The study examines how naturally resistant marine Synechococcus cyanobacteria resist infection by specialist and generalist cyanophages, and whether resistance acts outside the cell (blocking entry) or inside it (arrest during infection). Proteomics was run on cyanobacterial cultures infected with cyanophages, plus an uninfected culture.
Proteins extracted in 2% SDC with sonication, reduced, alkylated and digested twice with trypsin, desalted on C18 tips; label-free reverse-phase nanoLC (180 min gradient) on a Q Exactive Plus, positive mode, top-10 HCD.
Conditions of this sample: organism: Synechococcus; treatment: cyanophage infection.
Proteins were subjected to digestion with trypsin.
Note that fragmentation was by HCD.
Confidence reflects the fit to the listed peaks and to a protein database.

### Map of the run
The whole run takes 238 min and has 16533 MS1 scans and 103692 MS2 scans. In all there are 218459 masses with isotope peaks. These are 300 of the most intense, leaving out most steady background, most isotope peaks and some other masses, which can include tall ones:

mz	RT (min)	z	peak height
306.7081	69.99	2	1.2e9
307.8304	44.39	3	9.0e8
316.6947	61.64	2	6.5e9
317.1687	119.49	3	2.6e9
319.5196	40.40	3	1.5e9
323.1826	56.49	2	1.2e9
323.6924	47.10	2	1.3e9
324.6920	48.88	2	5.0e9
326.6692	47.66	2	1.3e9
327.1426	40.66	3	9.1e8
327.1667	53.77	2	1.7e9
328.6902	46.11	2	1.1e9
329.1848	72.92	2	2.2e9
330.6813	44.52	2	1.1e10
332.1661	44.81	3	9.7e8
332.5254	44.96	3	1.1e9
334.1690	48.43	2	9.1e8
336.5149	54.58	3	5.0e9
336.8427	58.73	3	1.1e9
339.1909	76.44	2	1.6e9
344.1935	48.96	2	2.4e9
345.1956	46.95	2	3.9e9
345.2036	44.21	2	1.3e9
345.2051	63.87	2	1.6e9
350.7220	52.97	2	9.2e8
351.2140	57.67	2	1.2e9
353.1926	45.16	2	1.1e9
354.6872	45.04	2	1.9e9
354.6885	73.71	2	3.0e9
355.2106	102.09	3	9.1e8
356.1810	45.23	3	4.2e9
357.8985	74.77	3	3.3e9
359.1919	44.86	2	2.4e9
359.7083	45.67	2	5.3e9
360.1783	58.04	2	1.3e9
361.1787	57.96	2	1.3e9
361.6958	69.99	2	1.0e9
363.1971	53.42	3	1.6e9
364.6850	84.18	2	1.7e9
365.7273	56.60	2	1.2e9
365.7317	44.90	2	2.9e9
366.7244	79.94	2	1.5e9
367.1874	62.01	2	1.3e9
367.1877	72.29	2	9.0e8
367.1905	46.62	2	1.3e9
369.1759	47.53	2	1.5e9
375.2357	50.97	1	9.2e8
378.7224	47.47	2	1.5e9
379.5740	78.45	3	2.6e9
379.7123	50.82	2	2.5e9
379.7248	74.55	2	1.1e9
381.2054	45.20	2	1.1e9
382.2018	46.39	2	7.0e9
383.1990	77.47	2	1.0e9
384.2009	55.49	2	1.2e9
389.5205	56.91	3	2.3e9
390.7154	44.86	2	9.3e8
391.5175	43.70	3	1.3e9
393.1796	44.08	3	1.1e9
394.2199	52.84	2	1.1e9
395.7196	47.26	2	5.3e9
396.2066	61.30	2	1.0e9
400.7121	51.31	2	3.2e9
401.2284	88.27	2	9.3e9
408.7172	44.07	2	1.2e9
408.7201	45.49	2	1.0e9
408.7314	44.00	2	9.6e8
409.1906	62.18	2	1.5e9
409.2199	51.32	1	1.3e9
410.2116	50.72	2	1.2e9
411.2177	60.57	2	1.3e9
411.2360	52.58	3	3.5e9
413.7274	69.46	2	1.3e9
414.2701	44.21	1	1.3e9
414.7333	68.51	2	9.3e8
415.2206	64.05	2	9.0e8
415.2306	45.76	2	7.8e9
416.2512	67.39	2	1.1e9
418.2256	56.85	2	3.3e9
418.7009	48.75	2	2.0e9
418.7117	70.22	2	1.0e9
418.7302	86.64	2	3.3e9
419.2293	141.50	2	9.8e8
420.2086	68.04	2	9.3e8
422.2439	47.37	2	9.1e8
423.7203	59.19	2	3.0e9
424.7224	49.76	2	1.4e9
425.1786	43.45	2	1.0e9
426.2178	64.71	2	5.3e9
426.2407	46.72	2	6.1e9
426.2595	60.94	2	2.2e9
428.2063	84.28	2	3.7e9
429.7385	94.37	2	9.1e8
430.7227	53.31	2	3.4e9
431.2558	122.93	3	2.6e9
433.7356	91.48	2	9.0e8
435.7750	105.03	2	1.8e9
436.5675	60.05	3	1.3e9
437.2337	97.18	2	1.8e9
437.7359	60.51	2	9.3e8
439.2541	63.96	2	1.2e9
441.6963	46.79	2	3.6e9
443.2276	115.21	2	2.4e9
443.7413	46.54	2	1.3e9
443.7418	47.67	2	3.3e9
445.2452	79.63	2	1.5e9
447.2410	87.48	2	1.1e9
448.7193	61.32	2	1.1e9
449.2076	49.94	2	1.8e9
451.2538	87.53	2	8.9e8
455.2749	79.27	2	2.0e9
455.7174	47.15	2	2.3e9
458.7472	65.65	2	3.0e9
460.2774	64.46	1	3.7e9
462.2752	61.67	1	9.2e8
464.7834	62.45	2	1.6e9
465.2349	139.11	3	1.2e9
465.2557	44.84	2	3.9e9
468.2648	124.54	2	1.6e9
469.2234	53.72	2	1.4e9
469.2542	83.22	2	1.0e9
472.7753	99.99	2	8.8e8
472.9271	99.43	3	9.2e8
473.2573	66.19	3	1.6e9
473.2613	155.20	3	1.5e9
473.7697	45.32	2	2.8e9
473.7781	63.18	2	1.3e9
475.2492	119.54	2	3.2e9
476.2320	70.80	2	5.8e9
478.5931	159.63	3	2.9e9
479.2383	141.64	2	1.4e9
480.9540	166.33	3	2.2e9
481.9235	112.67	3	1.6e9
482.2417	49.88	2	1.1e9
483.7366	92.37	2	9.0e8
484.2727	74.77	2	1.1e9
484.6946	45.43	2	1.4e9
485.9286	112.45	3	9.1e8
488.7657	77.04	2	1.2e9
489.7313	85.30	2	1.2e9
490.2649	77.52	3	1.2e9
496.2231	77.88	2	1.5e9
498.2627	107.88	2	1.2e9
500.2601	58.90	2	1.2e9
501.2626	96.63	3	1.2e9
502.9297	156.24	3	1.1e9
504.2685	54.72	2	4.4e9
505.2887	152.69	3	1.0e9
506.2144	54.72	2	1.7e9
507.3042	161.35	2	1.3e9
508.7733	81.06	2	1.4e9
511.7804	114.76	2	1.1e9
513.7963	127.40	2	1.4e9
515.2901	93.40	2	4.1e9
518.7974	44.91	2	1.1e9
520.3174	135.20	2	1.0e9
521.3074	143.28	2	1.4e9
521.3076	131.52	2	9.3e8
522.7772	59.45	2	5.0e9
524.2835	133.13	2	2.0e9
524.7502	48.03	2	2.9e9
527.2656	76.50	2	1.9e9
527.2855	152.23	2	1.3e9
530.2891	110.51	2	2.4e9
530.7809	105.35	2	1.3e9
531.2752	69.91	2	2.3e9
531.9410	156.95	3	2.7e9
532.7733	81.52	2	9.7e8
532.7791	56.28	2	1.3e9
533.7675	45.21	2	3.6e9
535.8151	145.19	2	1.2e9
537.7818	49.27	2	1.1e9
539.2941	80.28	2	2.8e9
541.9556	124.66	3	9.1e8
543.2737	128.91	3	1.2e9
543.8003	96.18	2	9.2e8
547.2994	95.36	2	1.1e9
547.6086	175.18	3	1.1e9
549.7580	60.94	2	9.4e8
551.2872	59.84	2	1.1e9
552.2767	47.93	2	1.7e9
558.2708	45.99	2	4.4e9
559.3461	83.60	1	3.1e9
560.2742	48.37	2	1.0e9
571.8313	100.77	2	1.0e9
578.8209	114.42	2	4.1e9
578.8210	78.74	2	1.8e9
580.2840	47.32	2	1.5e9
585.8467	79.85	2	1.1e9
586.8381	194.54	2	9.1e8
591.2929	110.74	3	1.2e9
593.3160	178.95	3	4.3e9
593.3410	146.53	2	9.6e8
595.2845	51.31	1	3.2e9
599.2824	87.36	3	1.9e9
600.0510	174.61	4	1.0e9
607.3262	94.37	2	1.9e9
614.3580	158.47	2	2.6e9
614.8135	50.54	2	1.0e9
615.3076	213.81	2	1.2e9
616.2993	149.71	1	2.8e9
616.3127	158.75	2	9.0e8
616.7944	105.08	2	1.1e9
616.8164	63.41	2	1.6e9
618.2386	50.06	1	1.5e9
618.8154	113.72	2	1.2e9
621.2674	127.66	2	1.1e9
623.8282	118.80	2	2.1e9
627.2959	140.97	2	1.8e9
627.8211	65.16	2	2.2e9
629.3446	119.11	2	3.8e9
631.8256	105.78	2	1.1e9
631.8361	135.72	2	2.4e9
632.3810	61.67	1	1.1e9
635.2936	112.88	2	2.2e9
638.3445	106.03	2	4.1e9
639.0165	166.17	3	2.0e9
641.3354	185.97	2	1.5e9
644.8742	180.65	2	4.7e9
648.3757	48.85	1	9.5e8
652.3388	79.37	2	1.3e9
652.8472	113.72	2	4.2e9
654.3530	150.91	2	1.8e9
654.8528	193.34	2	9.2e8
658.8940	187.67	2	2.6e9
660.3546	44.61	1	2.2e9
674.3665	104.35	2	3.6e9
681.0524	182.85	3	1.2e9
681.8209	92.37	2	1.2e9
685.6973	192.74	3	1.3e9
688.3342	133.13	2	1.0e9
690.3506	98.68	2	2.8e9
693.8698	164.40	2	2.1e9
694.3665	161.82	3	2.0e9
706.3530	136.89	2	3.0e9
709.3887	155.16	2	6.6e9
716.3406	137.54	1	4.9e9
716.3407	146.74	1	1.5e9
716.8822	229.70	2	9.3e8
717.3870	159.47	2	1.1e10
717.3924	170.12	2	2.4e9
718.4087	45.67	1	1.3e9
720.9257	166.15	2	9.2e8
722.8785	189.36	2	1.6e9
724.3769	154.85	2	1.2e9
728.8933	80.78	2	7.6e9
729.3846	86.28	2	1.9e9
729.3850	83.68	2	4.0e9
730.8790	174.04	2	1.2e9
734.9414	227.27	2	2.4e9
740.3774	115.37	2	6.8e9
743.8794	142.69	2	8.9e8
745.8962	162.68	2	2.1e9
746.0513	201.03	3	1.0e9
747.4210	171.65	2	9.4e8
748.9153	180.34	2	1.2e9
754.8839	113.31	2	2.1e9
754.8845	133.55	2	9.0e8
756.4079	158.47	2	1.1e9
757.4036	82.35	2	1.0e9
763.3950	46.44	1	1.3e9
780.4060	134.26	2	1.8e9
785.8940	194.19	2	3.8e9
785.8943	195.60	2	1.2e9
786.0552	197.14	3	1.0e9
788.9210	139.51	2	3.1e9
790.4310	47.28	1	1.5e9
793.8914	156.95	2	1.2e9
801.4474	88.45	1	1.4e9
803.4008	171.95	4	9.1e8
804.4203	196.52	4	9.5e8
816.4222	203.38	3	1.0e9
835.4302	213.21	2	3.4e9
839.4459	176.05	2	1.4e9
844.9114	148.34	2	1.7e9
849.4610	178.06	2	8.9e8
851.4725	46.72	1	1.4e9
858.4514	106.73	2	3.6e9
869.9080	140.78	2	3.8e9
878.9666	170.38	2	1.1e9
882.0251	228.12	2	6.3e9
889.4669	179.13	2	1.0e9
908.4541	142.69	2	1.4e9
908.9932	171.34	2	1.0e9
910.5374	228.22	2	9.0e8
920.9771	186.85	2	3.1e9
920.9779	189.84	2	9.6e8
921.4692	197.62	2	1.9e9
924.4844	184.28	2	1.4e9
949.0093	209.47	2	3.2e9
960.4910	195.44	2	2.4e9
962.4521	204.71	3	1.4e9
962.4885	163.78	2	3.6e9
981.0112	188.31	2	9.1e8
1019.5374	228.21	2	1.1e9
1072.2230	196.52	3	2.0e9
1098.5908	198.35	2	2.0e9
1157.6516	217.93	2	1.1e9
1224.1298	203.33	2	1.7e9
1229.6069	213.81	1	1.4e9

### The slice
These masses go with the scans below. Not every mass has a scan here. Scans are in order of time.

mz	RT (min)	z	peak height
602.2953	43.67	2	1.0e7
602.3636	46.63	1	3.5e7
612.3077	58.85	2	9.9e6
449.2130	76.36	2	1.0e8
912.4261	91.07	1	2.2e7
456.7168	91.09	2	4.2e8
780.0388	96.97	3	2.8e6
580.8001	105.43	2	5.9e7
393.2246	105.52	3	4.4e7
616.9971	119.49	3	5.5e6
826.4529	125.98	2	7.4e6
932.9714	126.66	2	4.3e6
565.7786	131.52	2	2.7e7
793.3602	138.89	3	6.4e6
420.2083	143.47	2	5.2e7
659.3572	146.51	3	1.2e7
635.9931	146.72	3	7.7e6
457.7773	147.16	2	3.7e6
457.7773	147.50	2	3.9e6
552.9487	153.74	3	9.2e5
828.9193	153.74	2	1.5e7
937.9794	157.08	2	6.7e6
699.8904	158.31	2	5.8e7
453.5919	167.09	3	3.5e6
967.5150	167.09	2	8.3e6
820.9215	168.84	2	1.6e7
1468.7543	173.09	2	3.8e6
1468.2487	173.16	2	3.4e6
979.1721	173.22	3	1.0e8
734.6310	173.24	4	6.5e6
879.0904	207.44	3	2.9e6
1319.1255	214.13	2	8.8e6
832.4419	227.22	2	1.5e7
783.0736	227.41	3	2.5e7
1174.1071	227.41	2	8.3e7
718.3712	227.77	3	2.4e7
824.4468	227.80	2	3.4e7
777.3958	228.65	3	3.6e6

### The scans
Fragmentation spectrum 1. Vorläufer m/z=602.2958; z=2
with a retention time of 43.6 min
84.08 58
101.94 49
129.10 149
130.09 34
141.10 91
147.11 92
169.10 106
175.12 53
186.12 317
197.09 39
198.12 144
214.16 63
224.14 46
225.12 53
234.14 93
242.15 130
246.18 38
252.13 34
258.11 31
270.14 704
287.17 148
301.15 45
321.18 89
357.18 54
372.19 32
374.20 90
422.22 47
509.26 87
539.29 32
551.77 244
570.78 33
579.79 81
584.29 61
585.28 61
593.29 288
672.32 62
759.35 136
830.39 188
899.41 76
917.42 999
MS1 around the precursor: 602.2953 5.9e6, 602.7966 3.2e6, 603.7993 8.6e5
ID: TK[Carbamidomethyl]SASYSTSSK
Confidence: favoured
Could also be: none in contention
Fragment ions:
147.11 → y1
234.14 → y2
321.18 → y3
422.22 → y4
509.26 → y5
672.32 → y6
759.35 → y7
830.39 → y8
917.42 → y9
551.77 → y10++
287.17 → b2
374.20 → b3
129.10 → y1-H2O
130.09 → y1-NH3
899.41 → y9-H2O
270.14 → b2-NH3
357.18 → b3-NH3
593.29 → precursor-H2O++
84.08 → immonium K-NH3

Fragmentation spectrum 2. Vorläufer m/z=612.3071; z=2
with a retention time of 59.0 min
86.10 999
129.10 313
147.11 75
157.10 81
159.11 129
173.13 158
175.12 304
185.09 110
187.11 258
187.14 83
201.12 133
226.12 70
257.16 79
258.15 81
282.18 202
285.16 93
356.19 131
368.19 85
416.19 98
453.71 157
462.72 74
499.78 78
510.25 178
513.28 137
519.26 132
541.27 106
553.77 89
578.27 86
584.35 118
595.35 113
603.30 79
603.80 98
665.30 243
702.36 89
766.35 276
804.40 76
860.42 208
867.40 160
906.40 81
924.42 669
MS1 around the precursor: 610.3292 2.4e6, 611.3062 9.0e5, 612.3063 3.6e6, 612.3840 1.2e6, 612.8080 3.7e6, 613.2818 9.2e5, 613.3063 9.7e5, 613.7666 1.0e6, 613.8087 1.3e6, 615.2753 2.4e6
ID: VSIGTTSQM[Oxidation]QR
Confidence: secure
Could also be: none in contention
Fragment ions:
175.12 → y1
578.27 → y4
665.30 → y5
766.35 → y6
867.40 → y7
924.42 → y8
462.72 → y8++
519.26 → y9++
187.11 → b2
702.36 → y6-CH4SO
860.42 → y8-CH4SO
906.40 → y8-H2O
453.71 → y8-H2O++
510.25 → y9-H2O++
553.77 → y10-H2O++
282.18 → b3-H2O
159.11 → a2
603.30 → precursor-H2O++
173.13 → int SI-CO
201.12 → int SI
258.15 → int SIG
86.10 → immonium L/I
603.80 → precursor-H2O++ isotope

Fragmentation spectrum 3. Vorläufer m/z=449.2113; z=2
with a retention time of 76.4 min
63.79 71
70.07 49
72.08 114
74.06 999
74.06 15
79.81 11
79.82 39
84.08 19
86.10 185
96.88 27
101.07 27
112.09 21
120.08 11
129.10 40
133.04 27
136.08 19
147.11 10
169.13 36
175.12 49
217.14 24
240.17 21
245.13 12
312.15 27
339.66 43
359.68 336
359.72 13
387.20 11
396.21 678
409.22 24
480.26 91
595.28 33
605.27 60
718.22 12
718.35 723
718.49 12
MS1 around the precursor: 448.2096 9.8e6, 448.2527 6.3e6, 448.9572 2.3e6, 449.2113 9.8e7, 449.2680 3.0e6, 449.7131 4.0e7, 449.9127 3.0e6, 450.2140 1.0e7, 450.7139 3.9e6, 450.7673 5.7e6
ID: [Acetyl]-M[Oxidation]LDAFSR
Confidence: probable
Could also be: none in contention
Fragment ions:
175.12 → y1
409.22 → y3
480.26 → y4
595.28 → y5
245.13 → y2-NH3
86.10 → immonium L/I
112.09 → immonium R-NH3
120.08 → immonium F

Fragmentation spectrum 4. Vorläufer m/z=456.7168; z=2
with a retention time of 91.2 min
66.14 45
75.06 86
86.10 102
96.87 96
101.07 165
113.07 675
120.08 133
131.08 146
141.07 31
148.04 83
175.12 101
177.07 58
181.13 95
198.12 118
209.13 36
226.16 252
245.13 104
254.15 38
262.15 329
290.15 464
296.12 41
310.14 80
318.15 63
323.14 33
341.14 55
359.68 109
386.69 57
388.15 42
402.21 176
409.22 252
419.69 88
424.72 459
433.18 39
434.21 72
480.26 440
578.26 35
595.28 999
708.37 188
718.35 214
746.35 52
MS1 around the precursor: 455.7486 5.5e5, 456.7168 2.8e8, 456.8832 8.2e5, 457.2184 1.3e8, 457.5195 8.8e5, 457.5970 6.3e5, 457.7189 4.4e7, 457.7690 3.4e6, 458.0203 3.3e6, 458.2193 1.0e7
Against scan 3, the neutral mass is about 15.01 Da heavier. The peaks in common include that scan's y1, y3, y4 and y5.
ID: [Carbamidomethyl]-M[Oxidation]LDAFSR
Confidence: probable
Could also be: none in contention
Fragment ions:
175.12 → y1
262.15 → y2
409.22 → y3
480.26 → y4
595.28 → y5
708.37 → y6
318.15 → b2
433.18 → b3
254.15 → b2-CH4SO
177.07 → a1
290.15 → a2
424.72 → precursor-CH4SO++
86.10 → immonium L/I
120.08 → immonium F

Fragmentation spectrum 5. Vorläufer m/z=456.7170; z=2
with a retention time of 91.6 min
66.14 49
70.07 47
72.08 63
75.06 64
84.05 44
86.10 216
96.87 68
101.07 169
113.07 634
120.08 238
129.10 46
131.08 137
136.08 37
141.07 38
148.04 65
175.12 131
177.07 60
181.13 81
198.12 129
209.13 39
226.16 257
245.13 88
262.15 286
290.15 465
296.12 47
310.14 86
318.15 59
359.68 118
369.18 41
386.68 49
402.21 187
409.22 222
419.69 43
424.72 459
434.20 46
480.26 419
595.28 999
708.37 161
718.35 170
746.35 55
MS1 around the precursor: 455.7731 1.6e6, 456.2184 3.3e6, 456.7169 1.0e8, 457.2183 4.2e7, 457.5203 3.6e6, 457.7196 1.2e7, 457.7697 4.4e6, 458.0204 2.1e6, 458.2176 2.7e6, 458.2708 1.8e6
Same precursor as scan 4 and at about the same time. Recurring here: scan 4's b2, y1, y2, y3, y4, y5 and y6.
ID: [Carbamidomethyl]-M[Oxidation]LDAFSR
Confidence: probable
Could also be: none in contention
Fragment ions:
175.12 → y1
262.15 → y2
409.22 → y3
480.26 → y4
595.28 → y5
708.37 → y6
318.15 → b2
369.18 → b3-CH4SO
177.07 → a1
290.15 → a2
424.72 → precursor-CH4SO++
86.10 → immonium L/I
120.08 → immonium F

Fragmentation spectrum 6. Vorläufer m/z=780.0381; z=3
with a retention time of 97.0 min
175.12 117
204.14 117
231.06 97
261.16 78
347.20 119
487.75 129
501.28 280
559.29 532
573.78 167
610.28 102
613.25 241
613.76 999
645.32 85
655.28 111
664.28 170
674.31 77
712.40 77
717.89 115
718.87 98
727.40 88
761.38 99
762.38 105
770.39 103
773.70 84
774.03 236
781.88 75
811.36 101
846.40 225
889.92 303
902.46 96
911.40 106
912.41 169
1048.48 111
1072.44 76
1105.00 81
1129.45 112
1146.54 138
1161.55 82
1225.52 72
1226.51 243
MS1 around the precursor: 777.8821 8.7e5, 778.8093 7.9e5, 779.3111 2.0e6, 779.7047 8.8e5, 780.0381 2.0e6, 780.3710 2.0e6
ID: KDGQQFSQELSDKATDPDTAR as its M+1 isotope
Confidence: secure
Could also be: none in contention
Fragment ions:
175.12 → y1
347.20 → y3
559.29 → y5
674.31 → y6
846.40 → y8
487.75 → y9++
645.32 → y12++
1105.00 → y20++
1048.48 → b9
1161.55 → b10
781.88 → b14++
889.92 → b16++
773.70 → precursor-H2O+++
774.03 → precursor-NH3+++

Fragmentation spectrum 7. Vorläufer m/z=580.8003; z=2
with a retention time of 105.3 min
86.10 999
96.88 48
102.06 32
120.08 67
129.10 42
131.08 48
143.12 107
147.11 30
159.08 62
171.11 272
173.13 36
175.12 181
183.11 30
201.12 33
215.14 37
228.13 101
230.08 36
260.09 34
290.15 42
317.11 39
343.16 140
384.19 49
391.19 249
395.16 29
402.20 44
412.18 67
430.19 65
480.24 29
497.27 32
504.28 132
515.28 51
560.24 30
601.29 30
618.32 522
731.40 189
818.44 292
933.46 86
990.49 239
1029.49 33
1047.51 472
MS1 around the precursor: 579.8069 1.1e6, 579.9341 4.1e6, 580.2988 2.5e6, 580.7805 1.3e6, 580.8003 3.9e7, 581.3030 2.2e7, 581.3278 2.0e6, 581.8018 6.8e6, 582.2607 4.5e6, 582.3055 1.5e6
ID: LGGDSINITDR
Confidence: secure
Could also be: none in contention
Fragment ions:
175.12 → y1
290.15 → y2
391.19 → y3
504.28 → y4
618.32 → y5
731.40 → y6
818.44 → y7
933.46 → y8
990.49 → y9
1047.51 → y10
171.11 → b2
228.13 → b3
343.16 → b4
430.19 → b5
601.29 → y5-NH3
1029.49 → y10-H2O
412.18 → b5-H2O
143.12 → a2
402.20 → a5
173.13 → int SI-CO
183.11 → int SI-H2O
201.12 → int SI
215.14 → int IT
230.08 → int GGD
260.09 → int GDS
317.11 → int GGDS
86.10 → immonium L/I

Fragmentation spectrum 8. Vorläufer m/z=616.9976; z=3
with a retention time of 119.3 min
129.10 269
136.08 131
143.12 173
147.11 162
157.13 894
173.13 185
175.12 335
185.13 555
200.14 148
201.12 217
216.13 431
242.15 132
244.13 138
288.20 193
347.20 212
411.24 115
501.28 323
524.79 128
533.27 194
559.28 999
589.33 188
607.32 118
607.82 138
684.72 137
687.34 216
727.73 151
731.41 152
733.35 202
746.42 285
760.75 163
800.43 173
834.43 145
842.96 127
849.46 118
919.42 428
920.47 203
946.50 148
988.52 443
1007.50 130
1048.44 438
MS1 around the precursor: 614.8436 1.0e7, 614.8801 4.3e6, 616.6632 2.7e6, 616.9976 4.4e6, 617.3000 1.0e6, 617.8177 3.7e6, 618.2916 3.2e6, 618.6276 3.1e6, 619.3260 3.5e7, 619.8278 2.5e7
ID: TGQALHQLAQLQPDTAR as its M+1 isotope
Confidence: probable
Could also be: none in contention
Fragment ions:
175.12 → y1
347.20 → y3
559.28 → y5
687.34 → y6
800.43 → y7
849.46 → b8
524.79 → b10++

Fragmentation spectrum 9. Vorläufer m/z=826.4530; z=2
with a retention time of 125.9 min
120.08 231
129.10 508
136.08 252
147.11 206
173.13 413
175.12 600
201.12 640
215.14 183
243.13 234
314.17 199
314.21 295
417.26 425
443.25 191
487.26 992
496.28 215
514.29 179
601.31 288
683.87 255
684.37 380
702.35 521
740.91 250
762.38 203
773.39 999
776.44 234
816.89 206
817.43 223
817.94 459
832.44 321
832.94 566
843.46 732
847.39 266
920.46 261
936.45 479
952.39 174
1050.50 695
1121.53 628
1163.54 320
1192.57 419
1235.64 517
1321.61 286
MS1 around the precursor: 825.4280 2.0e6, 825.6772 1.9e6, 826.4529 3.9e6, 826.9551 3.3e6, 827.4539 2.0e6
ID: IFRPSQIYSGSQLR
Confidence: uncertain
Could also be: none in contention
Fragment ions:
175.12 → y1
1235.64 → y11
417.26 → b3
817.43 → precursor-H2O++
817.94 → precursor-NH3++
120.08 → immonium F
136.08 → immonium Y

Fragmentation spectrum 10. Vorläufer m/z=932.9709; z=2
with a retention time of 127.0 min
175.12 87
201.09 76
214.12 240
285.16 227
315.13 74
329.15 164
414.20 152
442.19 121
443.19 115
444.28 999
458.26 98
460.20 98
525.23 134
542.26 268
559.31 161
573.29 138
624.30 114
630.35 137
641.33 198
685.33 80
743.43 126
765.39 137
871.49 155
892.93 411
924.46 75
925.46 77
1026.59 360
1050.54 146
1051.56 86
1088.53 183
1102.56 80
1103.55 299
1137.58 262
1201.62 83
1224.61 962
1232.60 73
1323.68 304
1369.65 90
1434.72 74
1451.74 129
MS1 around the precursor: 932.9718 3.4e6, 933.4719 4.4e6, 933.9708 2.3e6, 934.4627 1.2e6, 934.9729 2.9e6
ID: no reliable match

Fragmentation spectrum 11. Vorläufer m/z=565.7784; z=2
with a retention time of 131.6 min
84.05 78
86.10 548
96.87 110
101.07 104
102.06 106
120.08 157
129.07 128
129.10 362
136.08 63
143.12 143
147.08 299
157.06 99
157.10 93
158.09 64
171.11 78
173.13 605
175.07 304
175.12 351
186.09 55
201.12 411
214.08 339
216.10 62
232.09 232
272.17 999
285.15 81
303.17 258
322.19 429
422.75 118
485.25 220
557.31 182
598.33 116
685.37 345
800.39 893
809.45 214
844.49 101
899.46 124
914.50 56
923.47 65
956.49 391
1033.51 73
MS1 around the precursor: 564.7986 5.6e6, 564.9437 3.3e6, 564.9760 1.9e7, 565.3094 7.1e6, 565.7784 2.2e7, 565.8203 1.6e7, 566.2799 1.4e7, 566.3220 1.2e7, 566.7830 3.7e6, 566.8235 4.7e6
ID: SSGVDSLYFR
Confidence: secure
Could also be: none in contention
Fragment ions:
175.12 → y1
322.19 → y2
485.25 → y3
598.33 → y4
685.37 → y5
800.39 → y6
899.46 → y7
956.49 → y8
175.07 → b2
232.09 → b3
158.09 → y1-NH3
157.06 → b2-H2O
214.08 → b3-H2O
147.08 → a2
129.10 → int GV-CO
157.10 → int GV
173.13 → int SL-CO
201.12 → int SL
86.10 → immonium L/I
120.08 → immonium F
136.08 → immonium Y

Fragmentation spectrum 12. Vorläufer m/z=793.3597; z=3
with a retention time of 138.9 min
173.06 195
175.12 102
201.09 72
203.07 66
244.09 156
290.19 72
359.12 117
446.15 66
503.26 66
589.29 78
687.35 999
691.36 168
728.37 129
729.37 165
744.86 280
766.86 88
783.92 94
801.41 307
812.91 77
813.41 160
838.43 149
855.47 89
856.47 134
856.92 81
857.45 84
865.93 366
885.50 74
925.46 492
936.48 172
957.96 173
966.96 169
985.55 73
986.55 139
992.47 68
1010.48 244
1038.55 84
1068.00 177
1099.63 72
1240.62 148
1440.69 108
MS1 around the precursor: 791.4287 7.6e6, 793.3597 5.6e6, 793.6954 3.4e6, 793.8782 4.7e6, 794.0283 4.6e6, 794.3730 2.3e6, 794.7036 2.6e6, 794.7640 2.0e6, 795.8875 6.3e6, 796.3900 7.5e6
ID: DGADSW[Oxidation]EIDPVGDRQPSNFTR
Confidence: probable
Could also be: none in contention
Fragment ions:
175.12 → y1
503.26 → y8++
589.29 → y10++
687.35 → y12++
744.86 → y13++
801.41 → y14++
865.93 → y15++
966.96 → y16++
1010.48 → y17++
1068.00 → y18++
173.06 → b2
244.09 → b3
359.12 → b4
446.15 → b5
856.92 → y15-H2O++
957.96 → y16-H2O++
203.07 → int DS

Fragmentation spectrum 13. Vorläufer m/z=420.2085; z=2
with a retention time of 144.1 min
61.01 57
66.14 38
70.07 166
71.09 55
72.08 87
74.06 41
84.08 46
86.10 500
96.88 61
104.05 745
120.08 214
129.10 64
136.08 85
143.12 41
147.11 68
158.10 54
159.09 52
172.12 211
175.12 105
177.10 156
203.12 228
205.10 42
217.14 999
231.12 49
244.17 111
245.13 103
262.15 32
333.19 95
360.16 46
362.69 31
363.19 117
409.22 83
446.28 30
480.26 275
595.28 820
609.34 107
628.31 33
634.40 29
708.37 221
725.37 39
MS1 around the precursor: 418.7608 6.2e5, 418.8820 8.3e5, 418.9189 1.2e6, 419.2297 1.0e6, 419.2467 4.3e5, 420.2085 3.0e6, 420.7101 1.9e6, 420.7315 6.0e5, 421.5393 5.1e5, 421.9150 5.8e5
Against scan 4, this peptide measures about 73.02 Da lighter. The peaks in common include scan 4's y1, y2, y3, y4, y5 and y6. Moved by the same mass: that scan's b2 to 245.13, b3 to 360.16.
ID: MLDAFSR
Confidence: secure
Could also be: none in contention
Fragment ions:
175.12 → y1
262.15 → y2
409.22 → y3
480.26 → y4
595.28 → y5
708.37 → y6
245.13 → b2
360.16 → b3
217.14 → a2
86.10 → immonium L/I
104.05 → immonium M
120.08 → immonium F

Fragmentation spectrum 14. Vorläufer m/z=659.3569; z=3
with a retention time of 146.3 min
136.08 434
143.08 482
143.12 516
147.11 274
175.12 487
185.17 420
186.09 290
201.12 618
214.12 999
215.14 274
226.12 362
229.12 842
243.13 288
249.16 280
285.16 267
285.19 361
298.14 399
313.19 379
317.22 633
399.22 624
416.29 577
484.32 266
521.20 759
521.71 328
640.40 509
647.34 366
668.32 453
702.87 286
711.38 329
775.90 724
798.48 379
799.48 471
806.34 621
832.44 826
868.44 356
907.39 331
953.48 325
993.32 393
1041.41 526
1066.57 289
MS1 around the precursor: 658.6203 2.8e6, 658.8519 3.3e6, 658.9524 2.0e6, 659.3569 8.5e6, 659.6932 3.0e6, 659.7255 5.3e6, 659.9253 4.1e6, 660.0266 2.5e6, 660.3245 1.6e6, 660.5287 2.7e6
ID: AAAVIEQVQLQDHVLADR
Confidence: secure
Could also be: none in contention
Fragment ions:
175.12 → y1
953.48 → y8
1066.57 → y9
647.34 → y11++
711.38 → y12++
775.90 → y13++
832.44 → y14++
143.08 → b2
214.12 → b3
313.19 → b4
702.87 → y12-NH3++
285.19 → a4
399.22 → int VLAD

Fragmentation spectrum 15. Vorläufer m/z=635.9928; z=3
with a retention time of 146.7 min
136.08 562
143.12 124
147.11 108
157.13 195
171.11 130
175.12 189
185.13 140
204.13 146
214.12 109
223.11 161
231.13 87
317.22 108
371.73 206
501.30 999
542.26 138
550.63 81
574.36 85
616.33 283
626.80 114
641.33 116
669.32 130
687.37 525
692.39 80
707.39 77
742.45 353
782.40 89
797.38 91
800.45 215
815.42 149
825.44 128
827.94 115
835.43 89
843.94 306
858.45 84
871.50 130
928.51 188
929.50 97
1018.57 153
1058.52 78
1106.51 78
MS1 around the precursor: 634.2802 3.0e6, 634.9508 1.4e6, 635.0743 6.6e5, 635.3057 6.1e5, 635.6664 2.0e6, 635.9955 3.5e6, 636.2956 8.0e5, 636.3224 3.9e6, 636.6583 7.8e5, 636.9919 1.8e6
ID: not identified

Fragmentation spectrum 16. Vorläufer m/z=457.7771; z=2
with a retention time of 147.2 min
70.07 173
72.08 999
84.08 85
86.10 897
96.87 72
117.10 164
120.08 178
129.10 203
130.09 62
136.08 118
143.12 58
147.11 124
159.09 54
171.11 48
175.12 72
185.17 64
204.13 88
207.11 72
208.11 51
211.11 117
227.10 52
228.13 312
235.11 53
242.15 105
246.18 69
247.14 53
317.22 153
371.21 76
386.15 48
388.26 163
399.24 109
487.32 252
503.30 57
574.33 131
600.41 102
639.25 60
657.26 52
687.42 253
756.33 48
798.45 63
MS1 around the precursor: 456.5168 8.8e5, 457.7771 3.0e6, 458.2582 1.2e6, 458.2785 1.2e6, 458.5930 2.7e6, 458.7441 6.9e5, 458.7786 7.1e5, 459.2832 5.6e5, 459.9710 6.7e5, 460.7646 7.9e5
ID: VQIAWLGK
Confidence: secure
Could also be: none in contention
Fragment ions:
147.11 → y1
204.13 → y2
317.22 → y3
503.30 → y4
574.33 → y5
687.42 → y6
228.13 → b2
129.10 → y1-H2O
130.09 → y1-NH3
798.45 → y7-NH3
211.11 → b2-NH3
143.12 → int LG-CO
171.11 → int LG
242.15 → int QI
371.21 → int IAW
72.08 → immonium V
84.08 → immonium K-NH3
86.10 → immonium L/I
159.09 → immonium W

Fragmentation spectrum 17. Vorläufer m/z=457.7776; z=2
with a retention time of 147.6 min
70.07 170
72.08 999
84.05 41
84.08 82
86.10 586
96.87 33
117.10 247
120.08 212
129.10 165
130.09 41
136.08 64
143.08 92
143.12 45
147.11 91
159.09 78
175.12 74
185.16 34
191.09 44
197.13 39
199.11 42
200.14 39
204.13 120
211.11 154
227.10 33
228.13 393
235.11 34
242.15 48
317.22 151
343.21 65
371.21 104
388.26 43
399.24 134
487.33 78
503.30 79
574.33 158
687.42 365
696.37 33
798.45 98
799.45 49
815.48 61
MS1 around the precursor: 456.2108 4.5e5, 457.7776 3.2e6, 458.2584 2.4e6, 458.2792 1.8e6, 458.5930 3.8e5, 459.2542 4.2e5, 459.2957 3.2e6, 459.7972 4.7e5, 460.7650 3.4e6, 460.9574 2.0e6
Same precursor as scan 16 and at about the same time. The peaks in common include that scan's b2, y1, y2, y3, y4, y5 and y6.
ID: VQIAWLGK
Confidence: secure
Could also be: none in contention
Fragment ions:
147.11 → y1
204.13 → y2
317.22 → y3
503.30 → y4
574.33 → y5
687.42 → y6
815.48 → y7
228.13 → b2
129.10 → y1-H2O
130.09 → y1-NH3
798.45 → y7-NH3
211.11 → b2-NH3
200.14 → a2
242.15 → int QI
371.21 → int IAW
72.08 → immonium V
84.05 → immonium Q-NH3
84.08 → immonium K-NH3
86.10 → immonium L/I
159.09 → immonium W

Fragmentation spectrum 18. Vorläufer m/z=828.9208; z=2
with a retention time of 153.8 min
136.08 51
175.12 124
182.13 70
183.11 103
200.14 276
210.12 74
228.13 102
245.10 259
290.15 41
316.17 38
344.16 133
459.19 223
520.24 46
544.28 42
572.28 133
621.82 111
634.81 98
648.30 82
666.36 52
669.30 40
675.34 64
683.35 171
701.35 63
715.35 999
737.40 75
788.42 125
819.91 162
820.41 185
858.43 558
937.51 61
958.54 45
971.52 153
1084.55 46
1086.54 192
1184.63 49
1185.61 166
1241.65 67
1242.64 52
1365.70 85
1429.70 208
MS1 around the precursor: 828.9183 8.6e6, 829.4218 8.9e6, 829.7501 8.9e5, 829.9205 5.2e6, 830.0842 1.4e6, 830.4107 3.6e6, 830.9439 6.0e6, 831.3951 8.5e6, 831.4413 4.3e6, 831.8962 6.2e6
ID: QVPM[Oxidation]VDLPLGATEDR
Confidence: secure
Could also be: none in contention
Fragment ions:
175.12 → y1
290.15 → y2
520.24 → y4
648.30 → y6
858.43 → y8
971.52 → y9
1086.54 → y10
1185.61 → y11
1429.70 → y13
715.35 → y13++
228.13 → b2
1365.70 → y13-CH4SO
683.35 → y13-CH4SO++
210.12 → b2-H2O
669.30 → b6-NH3
200.14 → a2
819.91 → precursor-H2O++
245.10 → int PM[Oxidation]
344.16 → int VPM[Oxidation]
459.19 → int PM[Oxidation]VD
572.28 → int PM[Oxidation]VDL
820.41 → precursor-H2O++ isotope

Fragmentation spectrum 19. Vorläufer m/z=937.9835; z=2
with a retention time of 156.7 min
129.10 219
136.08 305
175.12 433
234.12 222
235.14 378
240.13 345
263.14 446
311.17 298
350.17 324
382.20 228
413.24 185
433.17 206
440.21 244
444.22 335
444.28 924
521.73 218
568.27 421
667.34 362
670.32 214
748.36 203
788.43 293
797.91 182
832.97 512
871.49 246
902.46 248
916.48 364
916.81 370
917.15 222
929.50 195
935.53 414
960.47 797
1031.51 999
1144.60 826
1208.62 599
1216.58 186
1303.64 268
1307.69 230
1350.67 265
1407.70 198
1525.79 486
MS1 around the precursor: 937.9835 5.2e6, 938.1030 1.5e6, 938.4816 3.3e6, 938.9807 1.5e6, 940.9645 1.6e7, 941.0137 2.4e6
ID: [Delta:H(2)C(2)]-VNAEQVSSYGALADPSLK
Confidence: uncertain
Could also be: none in contention
Fragment ions:
444.28 → y4
871.49 → y9
1208.62 → y12
1307.69 → y13
240.13 → b2
311.17 → b3
440.21 → b4
568.27 → b5
667.34 → b6
129.10 → y1-H2O
136.08 → immonium Y

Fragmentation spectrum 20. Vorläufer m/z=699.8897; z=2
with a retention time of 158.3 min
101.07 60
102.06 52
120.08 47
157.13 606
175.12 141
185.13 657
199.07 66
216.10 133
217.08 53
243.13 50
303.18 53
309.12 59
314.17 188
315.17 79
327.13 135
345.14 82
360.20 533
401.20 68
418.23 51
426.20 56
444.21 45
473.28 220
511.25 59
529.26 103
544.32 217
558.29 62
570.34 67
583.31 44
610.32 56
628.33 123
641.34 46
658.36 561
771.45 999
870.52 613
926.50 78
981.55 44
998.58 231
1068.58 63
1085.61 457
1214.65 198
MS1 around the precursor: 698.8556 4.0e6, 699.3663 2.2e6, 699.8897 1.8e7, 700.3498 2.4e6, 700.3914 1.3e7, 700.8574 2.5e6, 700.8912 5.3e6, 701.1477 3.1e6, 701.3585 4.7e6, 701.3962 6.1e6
ID: ALESQVLNAIGQR
Confidence: secure
Could also be: none in contention
Fragment ions:
175.12 → y1
303.18 → y2
360.20 → y3
473.28 → y4
544.32 → y5
658.36 → y6
771.45 → y7
870.52 → y8
998.58 → y9
1085.61 → y10
1214.65 → y11
185.13 → b2
314.17 → b3
401.20 → b4
529.26 → b5
628.33 → b6
926.50 → b9
641.34 → y6-NH3
981.55 → y9-NH3
1068.58 → y10-NH3
511.25 → b5-H2O
610.32 → b6-H2O
157.13 → a2
199.07 → int ES-H2O
216.10 → int SQ
217.08 → int ES
243.13 → int LE
315.17 → int SQV
327.13 → int ESQ-H2O
345.14 → int ESQ
444.21 → int ESQV
101.07 → immonium Q
102.06 → immonium E

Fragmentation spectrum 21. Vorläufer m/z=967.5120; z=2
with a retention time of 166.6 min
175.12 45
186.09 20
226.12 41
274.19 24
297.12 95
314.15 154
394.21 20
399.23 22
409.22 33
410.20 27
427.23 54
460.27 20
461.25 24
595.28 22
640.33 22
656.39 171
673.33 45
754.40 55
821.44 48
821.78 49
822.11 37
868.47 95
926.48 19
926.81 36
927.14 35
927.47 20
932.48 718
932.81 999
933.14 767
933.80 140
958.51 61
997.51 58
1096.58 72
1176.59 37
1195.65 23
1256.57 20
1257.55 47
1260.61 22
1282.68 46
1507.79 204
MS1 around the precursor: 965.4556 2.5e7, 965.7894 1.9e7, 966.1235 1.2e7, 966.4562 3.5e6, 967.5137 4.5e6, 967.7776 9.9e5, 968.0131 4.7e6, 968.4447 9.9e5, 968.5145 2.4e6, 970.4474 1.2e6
ID: QGQLPQSVVEPDPVWVR
Confidence: secure
Could also be: none in contention
Fragment ions:
175.12 → y1
274.19 → y2
460.27 → y3
656.39 → y5
868.47 → y7
997.51 → y8
1096.58 → y9
1195.65 → y10
1282.68 → y11
1507.79 → y13
754.40 → y13++
186.09 → b2
314.15 → b3
427.23 → b4
297.12 → b3-NH3
409.22 → b4-H2O
410.20 → b4-NH3
399.23 → a4
958.51 → precursor-H2O++
640.33 → int PQSVVE

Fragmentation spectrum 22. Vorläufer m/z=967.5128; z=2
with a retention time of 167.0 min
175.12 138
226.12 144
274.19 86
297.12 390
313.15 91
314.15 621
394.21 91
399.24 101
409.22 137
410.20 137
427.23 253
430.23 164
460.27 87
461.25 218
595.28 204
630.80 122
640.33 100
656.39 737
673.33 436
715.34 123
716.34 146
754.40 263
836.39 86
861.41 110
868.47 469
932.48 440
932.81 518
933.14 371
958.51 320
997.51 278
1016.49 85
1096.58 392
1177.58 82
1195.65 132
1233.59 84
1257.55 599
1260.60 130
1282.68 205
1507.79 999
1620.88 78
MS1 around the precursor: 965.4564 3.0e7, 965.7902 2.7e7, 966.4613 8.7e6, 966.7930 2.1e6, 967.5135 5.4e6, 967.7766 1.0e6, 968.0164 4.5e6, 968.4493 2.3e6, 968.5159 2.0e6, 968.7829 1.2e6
The same precursor as scan 21 and at about the same time. Recurring here: scan 21's y5, y7, y8, y9, y10, y11, y13 and y13++.
ID: QGQLPQSVVEPDPVWVR
Confidence: secure
Could also be: none in contention
Fragment ions:
274.19 → y2
460.27 → y3
656.39 → y5
868.47 → y7
997.51 → y8
1096.58 → y9
1195.65 → y10
1282.68 → y11
1507.79 → y13
754.40 → y13++
1620.88 → y14
314.15 → b3
427.23 → b4
297.12 → b3-NH3
409.22 → b4-H2O
410.20 → b4-NH3
399.24 → a4
958.51 → precursor-H2O++
313.15 → int PQS
640.33 → int PQSVVE

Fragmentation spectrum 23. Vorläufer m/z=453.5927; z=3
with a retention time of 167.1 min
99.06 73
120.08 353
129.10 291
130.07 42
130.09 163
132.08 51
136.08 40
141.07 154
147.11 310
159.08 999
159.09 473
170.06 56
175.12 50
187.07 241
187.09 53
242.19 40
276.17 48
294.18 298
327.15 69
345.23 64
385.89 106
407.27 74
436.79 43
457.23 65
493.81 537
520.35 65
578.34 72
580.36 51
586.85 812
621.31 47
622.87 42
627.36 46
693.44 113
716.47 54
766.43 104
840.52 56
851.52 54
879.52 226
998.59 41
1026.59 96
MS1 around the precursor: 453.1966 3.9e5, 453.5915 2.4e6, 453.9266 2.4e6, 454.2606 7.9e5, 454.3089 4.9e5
ID: DAWNRPVLLFK
Confidence: secure
Could also be: none in contention
Fragment ions:
147.11 → y1
294.18 → y2
407.27 → y3
520.35 → y4
716.47 → y6
436.79 → y7++
493.81 → y8++
586.85 → y9++
187.07 → b2
129.10 → y1-H2O
130.09 → y1-NH3
276.17 → y2-H2O
578.34 → y9-NH3++
159.08 → a2
457.23 → int WNR
120.08 → immonium F
159.09 → immonium W

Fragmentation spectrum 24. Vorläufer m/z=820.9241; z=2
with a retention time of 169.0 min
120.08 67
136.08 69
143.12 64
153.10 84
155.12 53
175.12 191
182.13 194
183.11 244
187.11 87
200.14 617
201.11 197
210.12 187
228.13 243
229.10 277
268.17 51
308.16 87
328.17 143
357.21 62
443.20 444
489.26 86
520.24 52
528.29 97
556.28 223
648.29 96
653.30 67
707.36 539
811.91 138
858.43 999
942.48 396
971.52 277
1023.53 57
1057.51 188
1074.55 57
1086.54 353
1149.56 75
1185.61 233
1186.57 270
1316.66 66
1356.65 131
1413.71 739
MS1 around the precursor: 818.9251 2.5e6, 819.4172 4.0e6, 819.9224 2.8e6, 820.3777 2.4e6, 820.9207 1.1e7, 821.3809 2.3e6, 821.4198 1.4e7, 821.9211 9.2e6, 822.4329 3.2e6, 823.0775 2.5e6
Compared with scan 18, the neutral mass is about 15.99 Da lighter. Shared peaks include scan 18's b2, y1, y4, y6, y8, y9, y10 and y11. Shifted by that mass, divided by the ion's charge: that scan's y13 to 1413.71, y13++ to 707.36.
ID: QVPMVDLPLGATEDR
Confidence: secure
Could also be: none in contention
Fragment ions:
175.12 → y1
520.24 → y4
648.29 → y6
858.43 → y8
971.52 → y9
1086.54 → y10
1185.61 → y11
1316.66 → y12
1413.71 → y13
707.36 → y13++
228.13 → b2
210.12 → b2-H2O
308.16 → b3-NH3
653.30 → b6-NH3
200.14 → a2
811.91 → precursor-H2O++
201.11 → int PM-CO
229.10 → int PM
268.17 → int PLG
328.17 → int VPM
443.20 → int PMVD
556.28 → int PMVDL

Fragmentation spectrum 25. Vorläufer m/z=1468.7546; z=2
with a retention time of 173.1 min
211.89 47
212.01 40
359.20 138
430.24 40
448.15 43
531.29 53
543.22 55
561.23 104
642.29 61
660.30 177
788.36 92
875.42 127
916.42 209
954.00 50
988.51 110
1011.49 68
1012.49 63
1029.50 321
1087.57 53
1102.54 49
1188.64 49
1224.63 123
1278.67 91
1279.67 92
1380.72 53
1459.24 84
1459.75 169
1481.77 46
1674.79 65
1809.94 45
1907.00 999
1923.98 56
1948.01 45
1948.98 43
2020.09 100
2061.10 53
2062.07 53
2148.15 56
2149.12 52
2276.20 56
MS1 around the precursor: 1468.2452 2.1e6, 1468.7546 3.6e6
ID: SAC[Carbamidomethyl]ELVQQIPGGTLTGVHVISQETAPSR as its M+1 isotope
Confidence: secure
Could also be: none in contention
Fragment ions:
359.20 → y3
430.24 → y4
531.29 → y5
875.42 → y8
988.51 → y9
1087.57 → y10
1224.63 → y11
1380.72 → y13
1481.77 → y14
1809.94 → y18
1907.00 → y19
954.00 → y19++
2020.09 → y20
448.15 → b4
561.23 → b5
660.30 → b6
788.36 → b7
916.42 → b8
1029.50 → b9
1948.01 → b19
2061.10 → b20
543.22 → b5-H2O
642.29 → b6-H2O
1011.49 → b9-H2O
1012.49 → b9-NH3
1459.24 → precursor-H2O++
1459.75 → precursor-NH3++

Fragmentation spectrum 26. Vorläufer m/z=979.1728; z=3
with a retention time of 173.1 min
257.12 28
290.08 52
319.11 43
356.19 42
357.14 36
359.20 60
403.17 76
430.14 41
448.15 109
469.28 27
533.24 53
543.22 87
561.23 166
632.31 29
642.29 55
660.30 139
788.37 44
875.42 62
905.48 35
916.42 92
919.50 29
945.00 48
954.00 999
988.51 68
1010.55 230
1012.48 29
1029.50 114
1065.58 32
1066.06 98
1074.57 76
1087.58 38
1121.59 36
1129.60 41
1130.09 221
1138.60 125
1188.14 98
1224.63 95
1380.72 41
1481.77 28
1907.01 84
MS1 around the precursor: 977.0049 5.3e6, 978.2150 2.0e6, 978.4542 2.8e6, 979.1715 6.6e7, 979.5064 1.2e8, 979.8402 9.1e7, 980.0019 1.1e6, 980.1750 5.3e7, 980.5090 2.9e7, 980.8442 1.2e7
ID: SAC[Carbamidomethyl]ELVQQIPGGTLTGVHVISQETAPSR
Confidence: secure
Could also be: none in contention
Fragment ions:
359.20 → y3
875.42 → y8
988.51 → y9
1087.58 → y10
1224.63 → y11
1380.72 → y13
1481.77 → y14
905.48 → y18++
1907.01 → y19
954.00 → y19++
1010.55 → y20++
1188.14 → y23++
319.11 → b3
448.15 → b4
561.23 → b5
660.30 → b6
788.37 → b7
916.42 → b8
1029.50 → b9
945.00 → y19-H2O++
430.14 → b4-H2O
543.22 → b5-H2O
642.29 → b6-H2O
1012.48 → b9-NH3
533.24 → a5
632.31 → a6
257.12 → int QQ
290.08 → int C[Carbamidomethyl]E
356.19 → int VQQ
403.17 → int C[Carbamidomethyl]EL
469.28 → int LVQQ

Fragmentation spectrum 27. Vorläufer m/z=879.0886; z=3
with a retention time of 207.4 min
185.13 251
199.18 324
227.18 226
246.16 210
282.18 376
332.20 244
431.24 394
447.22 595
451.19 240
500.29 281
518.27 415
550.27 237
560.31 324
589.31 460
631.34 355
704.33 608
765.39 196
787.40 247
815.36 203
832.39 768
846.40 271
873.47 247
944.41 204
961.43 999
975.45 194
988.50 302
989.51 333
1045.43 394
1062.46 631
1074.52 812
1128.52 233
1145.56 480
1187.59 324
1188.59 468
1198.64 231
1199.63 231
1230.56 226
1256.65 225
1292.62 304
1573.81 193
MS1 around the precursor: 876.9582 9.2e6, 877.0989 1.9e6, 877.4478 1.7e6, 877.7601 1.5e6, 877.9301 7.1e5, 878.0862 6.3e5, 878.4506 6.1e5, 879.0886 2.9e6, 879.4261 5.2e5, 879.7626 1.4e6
ID: WEYQNGQGVPALFAIEQDASGQAR
Confidence: secure
Could also be: none in contention
Fragment ions:
246.16 → y2
431.24 → y4
518.27 → y5
589.31 → y6
704.33 → y7
832.39 → y8
961.43 → y9
1074.52 → y10
1145.56 → y11
1292.62 → y12
1573.81 → y15
787.40 → y15++
1062.46 → b9
1230.56 → b11
815.36 → y8-NH3
944.41 → y9-NH3
1128.52 → y11-NH3
1045.43 → b9-NH3
451.19 → a3
185.13 → int AL
282.18 → int PAL
332.20 → int ALF
500.29 → int PALFA

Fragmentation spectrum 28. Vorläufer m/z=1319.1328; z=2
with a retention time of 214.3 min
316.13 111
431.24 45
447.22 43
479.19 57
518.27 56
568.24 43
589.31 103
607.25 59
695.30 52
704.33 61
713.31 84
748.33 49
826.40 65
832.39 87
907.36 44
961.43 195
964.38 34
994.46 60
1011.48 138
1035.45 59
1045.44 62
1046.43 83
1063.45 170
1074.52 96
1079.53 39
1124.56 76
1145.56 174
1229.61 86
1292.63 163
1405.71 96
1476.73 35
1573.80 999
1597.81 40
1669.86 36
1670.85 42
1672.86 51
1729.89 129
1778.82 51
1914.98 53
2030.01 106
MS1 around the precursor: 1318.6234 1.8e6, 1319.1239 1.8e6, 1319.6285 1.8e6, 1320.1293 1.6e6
ID: WEYQN[Deamidated]GQGVPALFAIEQDASGQAR as its M+1 isotope
Confidence: probable
Could also be: none in contention
Fragment ions:
431.24 → y4
518.27 → y5
589.31 → y6
704.33 → y7
832.39 → y8
961.43 → y9
1074.52 → y10
1145.56 → y11
1292.63 → y12
1405.71 → y13
1573.80 → y15
1672.86 → y16
1729.89 → y17
1914.98 → y19
2030.01 → y20
1079.53 → y21++
316.13 → b2
479.19 → b3
607.25 → b4
907.36 → b7
964.38 → b8
1063.45 → b9
1045.44 → b9-H2O
1046.43 → b9-NH3
1035.45 → a9

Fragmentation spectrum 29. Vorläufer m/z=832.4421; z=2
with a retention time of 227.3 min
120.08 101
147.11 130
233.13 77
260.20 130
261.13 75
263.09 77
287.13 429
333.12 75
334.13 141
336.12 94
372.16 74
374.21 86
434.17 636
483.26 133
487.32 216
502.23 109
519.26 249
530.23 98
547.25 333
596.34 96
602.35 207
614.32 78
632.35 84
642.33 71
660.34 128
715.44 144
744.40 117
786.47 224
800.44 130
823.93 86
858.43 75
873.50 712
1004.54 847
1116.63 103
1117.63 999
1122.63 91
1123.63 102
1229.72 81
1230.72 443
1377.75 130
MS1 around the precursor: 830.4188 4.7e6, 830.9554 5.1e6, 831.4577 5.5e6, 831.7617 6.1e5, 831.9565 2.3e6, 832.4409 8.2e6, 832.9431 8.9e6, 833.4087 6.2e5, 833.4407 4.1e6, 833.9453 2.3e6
ID: TGQM[Oxidation]ILMSAIDNLIK
Confidence: secure
Could also be: none in contention
Fragment ions:
147.11 → y1
260.20 → y2
487.32 → y4
602.35 → y5
715.44 → y6
786.47 → y7
873.50 → y8
1004.54 → y9
1117.63 → y10
1230.72 → y11
1377.75 → y12
287.13 → b3
434.17 → b4
547.25 → b5
660.34 → b6
744.40 → y13-H2O++
483.26 → b5-CH4SO
530.23 → b5-NH3
596.34 → b6-CH4SO
642.33 → b6-H2O
519.26 → a5
632.35 → a6
800.44 → precursor-CH4SO++
823.93 → precursor-NH3++
233.13 → int M[Oxidation]I-CO
261.13 → int M[Oxidation]I
333.12 → int GQM[Oxidation]
374.21 → int M[Oxidation]IL

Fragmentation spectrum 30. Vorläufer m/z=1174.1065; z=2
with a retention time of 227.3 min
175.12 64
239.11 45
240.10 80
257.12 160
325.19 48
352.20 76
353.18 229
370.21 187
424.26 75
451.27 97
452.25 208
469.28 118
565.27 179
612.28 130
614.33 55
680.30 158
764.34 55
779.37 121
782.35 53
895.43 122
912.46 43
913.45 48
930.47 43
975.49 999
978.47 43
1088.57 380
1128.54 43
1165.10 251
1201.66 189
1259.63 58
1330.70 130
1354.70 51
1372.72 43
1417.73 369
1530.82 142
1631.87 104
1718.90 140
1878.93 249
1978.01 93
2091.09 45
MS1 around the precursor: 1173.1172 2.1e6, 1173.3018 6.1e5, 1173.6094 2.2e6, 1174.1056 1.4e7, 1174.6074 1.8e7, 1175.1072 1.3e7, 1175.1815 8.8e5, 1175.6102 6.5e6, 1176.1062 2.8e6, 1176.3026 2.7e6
ID: QQLVC[Carbamidomethyl]STLSEILPVVDNFER
Confidence: secure
Could also be: none in contention
Fragment ions:
175.12 → y1
565.27 → y4
680.30 → y5
779.37 → y6
975.49 → y8
1088.57 → y9
1201.66 → y10
1330.70 → y11
1417.73 → y12
1530.82 → y13
1631.87 → y14
1718.90 → y15
1878.93 → y16
1978.01 → y17
2091.09 → y18
257.12 → b2
370.21 → b3
469.28 → b4
930.47 → b8
1259.63 → b11
1372.72 → b12
239.11 → b2-H2O
240.10 → b2-NH3
352.20 → b3-H2O
353.18 → b3-NH3
451.27 → b4-H2O
452.25 → b4-NH3
612.28 → b5-NH3
912.46 → b8-H2O
913.45 → b8-NH3
1128.54 → b10-H2O
1354.70 → b12-H2O
1165.10 → precursor-H2O++

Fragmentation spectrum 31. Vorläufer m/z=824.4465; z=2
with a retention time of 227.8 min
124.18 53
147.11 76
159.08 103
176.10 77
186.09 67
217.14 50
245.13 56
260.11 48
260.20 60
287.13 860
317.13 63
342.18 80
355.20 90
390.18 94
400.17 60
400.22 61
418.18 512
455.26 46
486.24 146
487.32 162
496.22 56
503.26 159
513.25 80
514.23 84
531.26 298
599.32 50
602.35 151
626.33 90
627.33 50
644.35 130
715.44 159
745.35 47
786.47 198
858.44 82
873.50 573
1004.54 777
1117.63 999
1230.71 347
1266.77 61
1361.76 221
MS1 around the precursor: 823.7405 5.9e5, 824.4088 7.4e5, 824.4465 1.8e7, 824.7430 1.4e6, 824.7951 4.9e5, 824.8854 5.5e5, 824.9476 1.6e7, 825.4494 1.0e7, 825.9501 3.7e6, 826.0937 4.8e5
Relative to scan 29, the neutral mass is about 15.99 Da lighter. Recurring here: scan 29's y4, y5, y6, y7, y8, y9, y10 and y11. Shifted by that mass: scan 29's b4 to 418.18, b5 to 531.26, b6 to 644.35, y12 to 1361.76.
ID: TGQMILMSAIDNLIK
Confidence: secure
Could also be: none in contention
Fragment ions:
147.11 → y1
260.20 → y2
487.32 → y4
602.35 → y5
715.44 → y6
786.47 → y7
873.50 → y8
1004.54 → y9
1117.63 → y10
1230.71 → y11
1361.76 → y12
159.08 → b2
287.13 → b3
418.18 → b4
531.26 → b5
644.35 → b6
400.17 → b4-H2O
513.25 → b5-H2O
514.23 → b5-NH3
626.33 → b6-H2O
390.18 → a4
503.26 → a5
186.09 → int GQ
217.14 → int MI-CO
245.13 → int MI
260.11 → int QM
317.13 → int GQM

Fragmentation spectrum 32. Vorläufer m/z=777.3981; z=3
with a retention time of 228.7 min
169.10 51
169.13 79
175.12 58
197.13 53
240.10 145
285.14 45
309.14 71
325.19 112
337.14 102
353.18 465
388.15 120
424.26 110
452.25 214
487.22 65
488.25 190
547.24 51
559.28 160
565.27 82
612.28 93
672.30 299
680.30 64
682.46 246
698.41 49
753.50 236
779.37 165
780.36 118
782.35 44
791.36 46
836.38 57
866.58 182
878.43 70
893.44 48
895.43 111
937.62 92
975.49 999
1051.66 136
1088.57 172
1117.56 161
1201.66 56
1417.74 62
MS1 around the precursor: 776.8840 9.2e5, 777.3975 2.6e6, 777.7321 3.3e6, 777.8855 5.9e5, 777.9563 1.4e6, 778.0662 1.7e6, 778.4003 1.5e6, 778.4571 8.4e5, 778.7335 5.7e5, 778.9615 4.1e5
Against scan 30, the neutral mass is about 17.03 Da lighter. Recurring here: scan 30's y1, y4, y5, y6, y8, y9, y10 and y12. Shifted by that mass: scan 30's b2 to 240.10, b3 to 353.18, b4 to 452.25.
ID: [Gln->pyro-Glu]-QQLVC[Carbamidomethyl]STLSEILPVVDNFER
Confidence: secure
Could also be: none in contention
Fragment ions:
175.12 → y1
565.27 → y4
680.30 → y5
779.37 → y6
878.43 → y7
975.49 → y8
488.25 → y8++
1088.57 → y9
1201.66 → y10
1417.74 → y12
240.10 → b2
353.18 → b3
452.25 → b4
612.28 → b5
782.35 → b7-H2O
895.43 → b8-H2O
325.19 → a3
424.26 → a4
169.13 → int PV-CO
197.13 → int PV

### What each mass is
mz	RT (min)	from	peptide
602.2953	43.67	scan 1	TK[Carbamidomethyl]SASYSTSSK (uncertain)
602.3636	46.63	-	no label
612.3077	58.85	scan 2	VSIGTTSQM[Oxidation]QR
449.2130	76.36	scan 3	[Acetyl]-M[Oxidation]LDAFSR
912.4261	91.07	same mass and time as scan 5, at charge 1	[Carbamidomethyl]-M[Oxidation]LDAFSR
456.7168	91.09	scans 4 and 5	[Carbamidomethyl]-M[Oxidation]LDAFSR
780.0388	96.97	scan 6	KDGQQFSQELSDKATDPDTAR as its M+1 isotope
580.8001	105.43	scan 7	LGGDSINITDR
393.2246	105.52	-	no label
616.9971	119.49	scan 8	TGQALHQLAQLQPDTAR as its M+1 isotope
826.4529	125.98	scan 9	IFRPSQIYSGSQLR (uncertain)
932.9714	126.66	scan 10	no label
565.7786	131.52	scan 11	SSGVDSLYFR
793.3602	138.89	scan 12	DGADSW[Oxidation]EIDPVGDRQPSNFTR
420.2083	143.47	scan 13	MLDAFSR
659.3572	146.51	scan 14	AAAVIEQVQLQDHVLADR
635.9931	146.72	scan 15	no label
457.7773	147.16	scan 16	VQIAWLGK
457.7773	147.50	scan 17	VQIAWLGK
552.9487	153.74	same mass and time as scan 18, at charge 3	QVPM[Oxidation]VDLPLGATEDR
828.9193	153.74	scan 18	QVPM[Oxidation]VDLPLGATEDR
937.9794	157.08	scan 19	[Delta:H(2)C(2)]-VNAEQVSSYGALADPSLK (only a guess)
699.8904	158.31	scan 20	ALESQVLNAIGQR
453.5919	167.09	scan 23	DAWNRPVLLFK
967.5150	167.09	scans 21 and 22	QGQLPQSVVEPDPVWVR
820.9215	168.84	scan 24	QVPMVDLPLGATEDR
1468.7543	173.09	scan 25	SAC[Carbamidomethyl]ELVQQIPGGTLTGVHVISQETAPSR as its M+1 isotope
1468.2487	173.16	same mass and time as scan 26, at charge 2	SAC[Carbamidomethyl]ELVQQIPGGTLTGVHVISQETAPSR
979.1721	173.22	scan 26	SAC[Carbamidomethyl]ELVQQIPGGTLTGVHVISQETAPSR
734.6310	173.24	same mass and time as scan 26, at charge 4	SAC[Carbamidomethyl]ELVQQIPGGTLTGVHVISQETAPSR
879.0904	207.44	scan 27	WEYQNGQGVPALFAIEQDASGQAR
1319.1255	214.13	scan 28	WEYQN[Deamidated]GQGVPALFAIEQDASGQAR as its M+1 isotope
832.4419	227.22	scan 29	TGQM[Oxidation]ILMSAIDNLIK
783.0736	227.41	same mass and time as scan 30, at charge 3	QQLVC[Carbamidomethyl]STLSEILPVVDNFER
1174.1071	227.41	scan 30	QQLVC[Carbamidomethyl]STLSEILPVVDNFER
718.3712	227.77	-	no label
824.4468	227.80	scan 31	TGQMILMSAIDNLIK
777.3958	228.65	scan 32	[Gln->pyro-Glu]-QQLVC[Carbamidomethyl]STLSEILPVVDNFER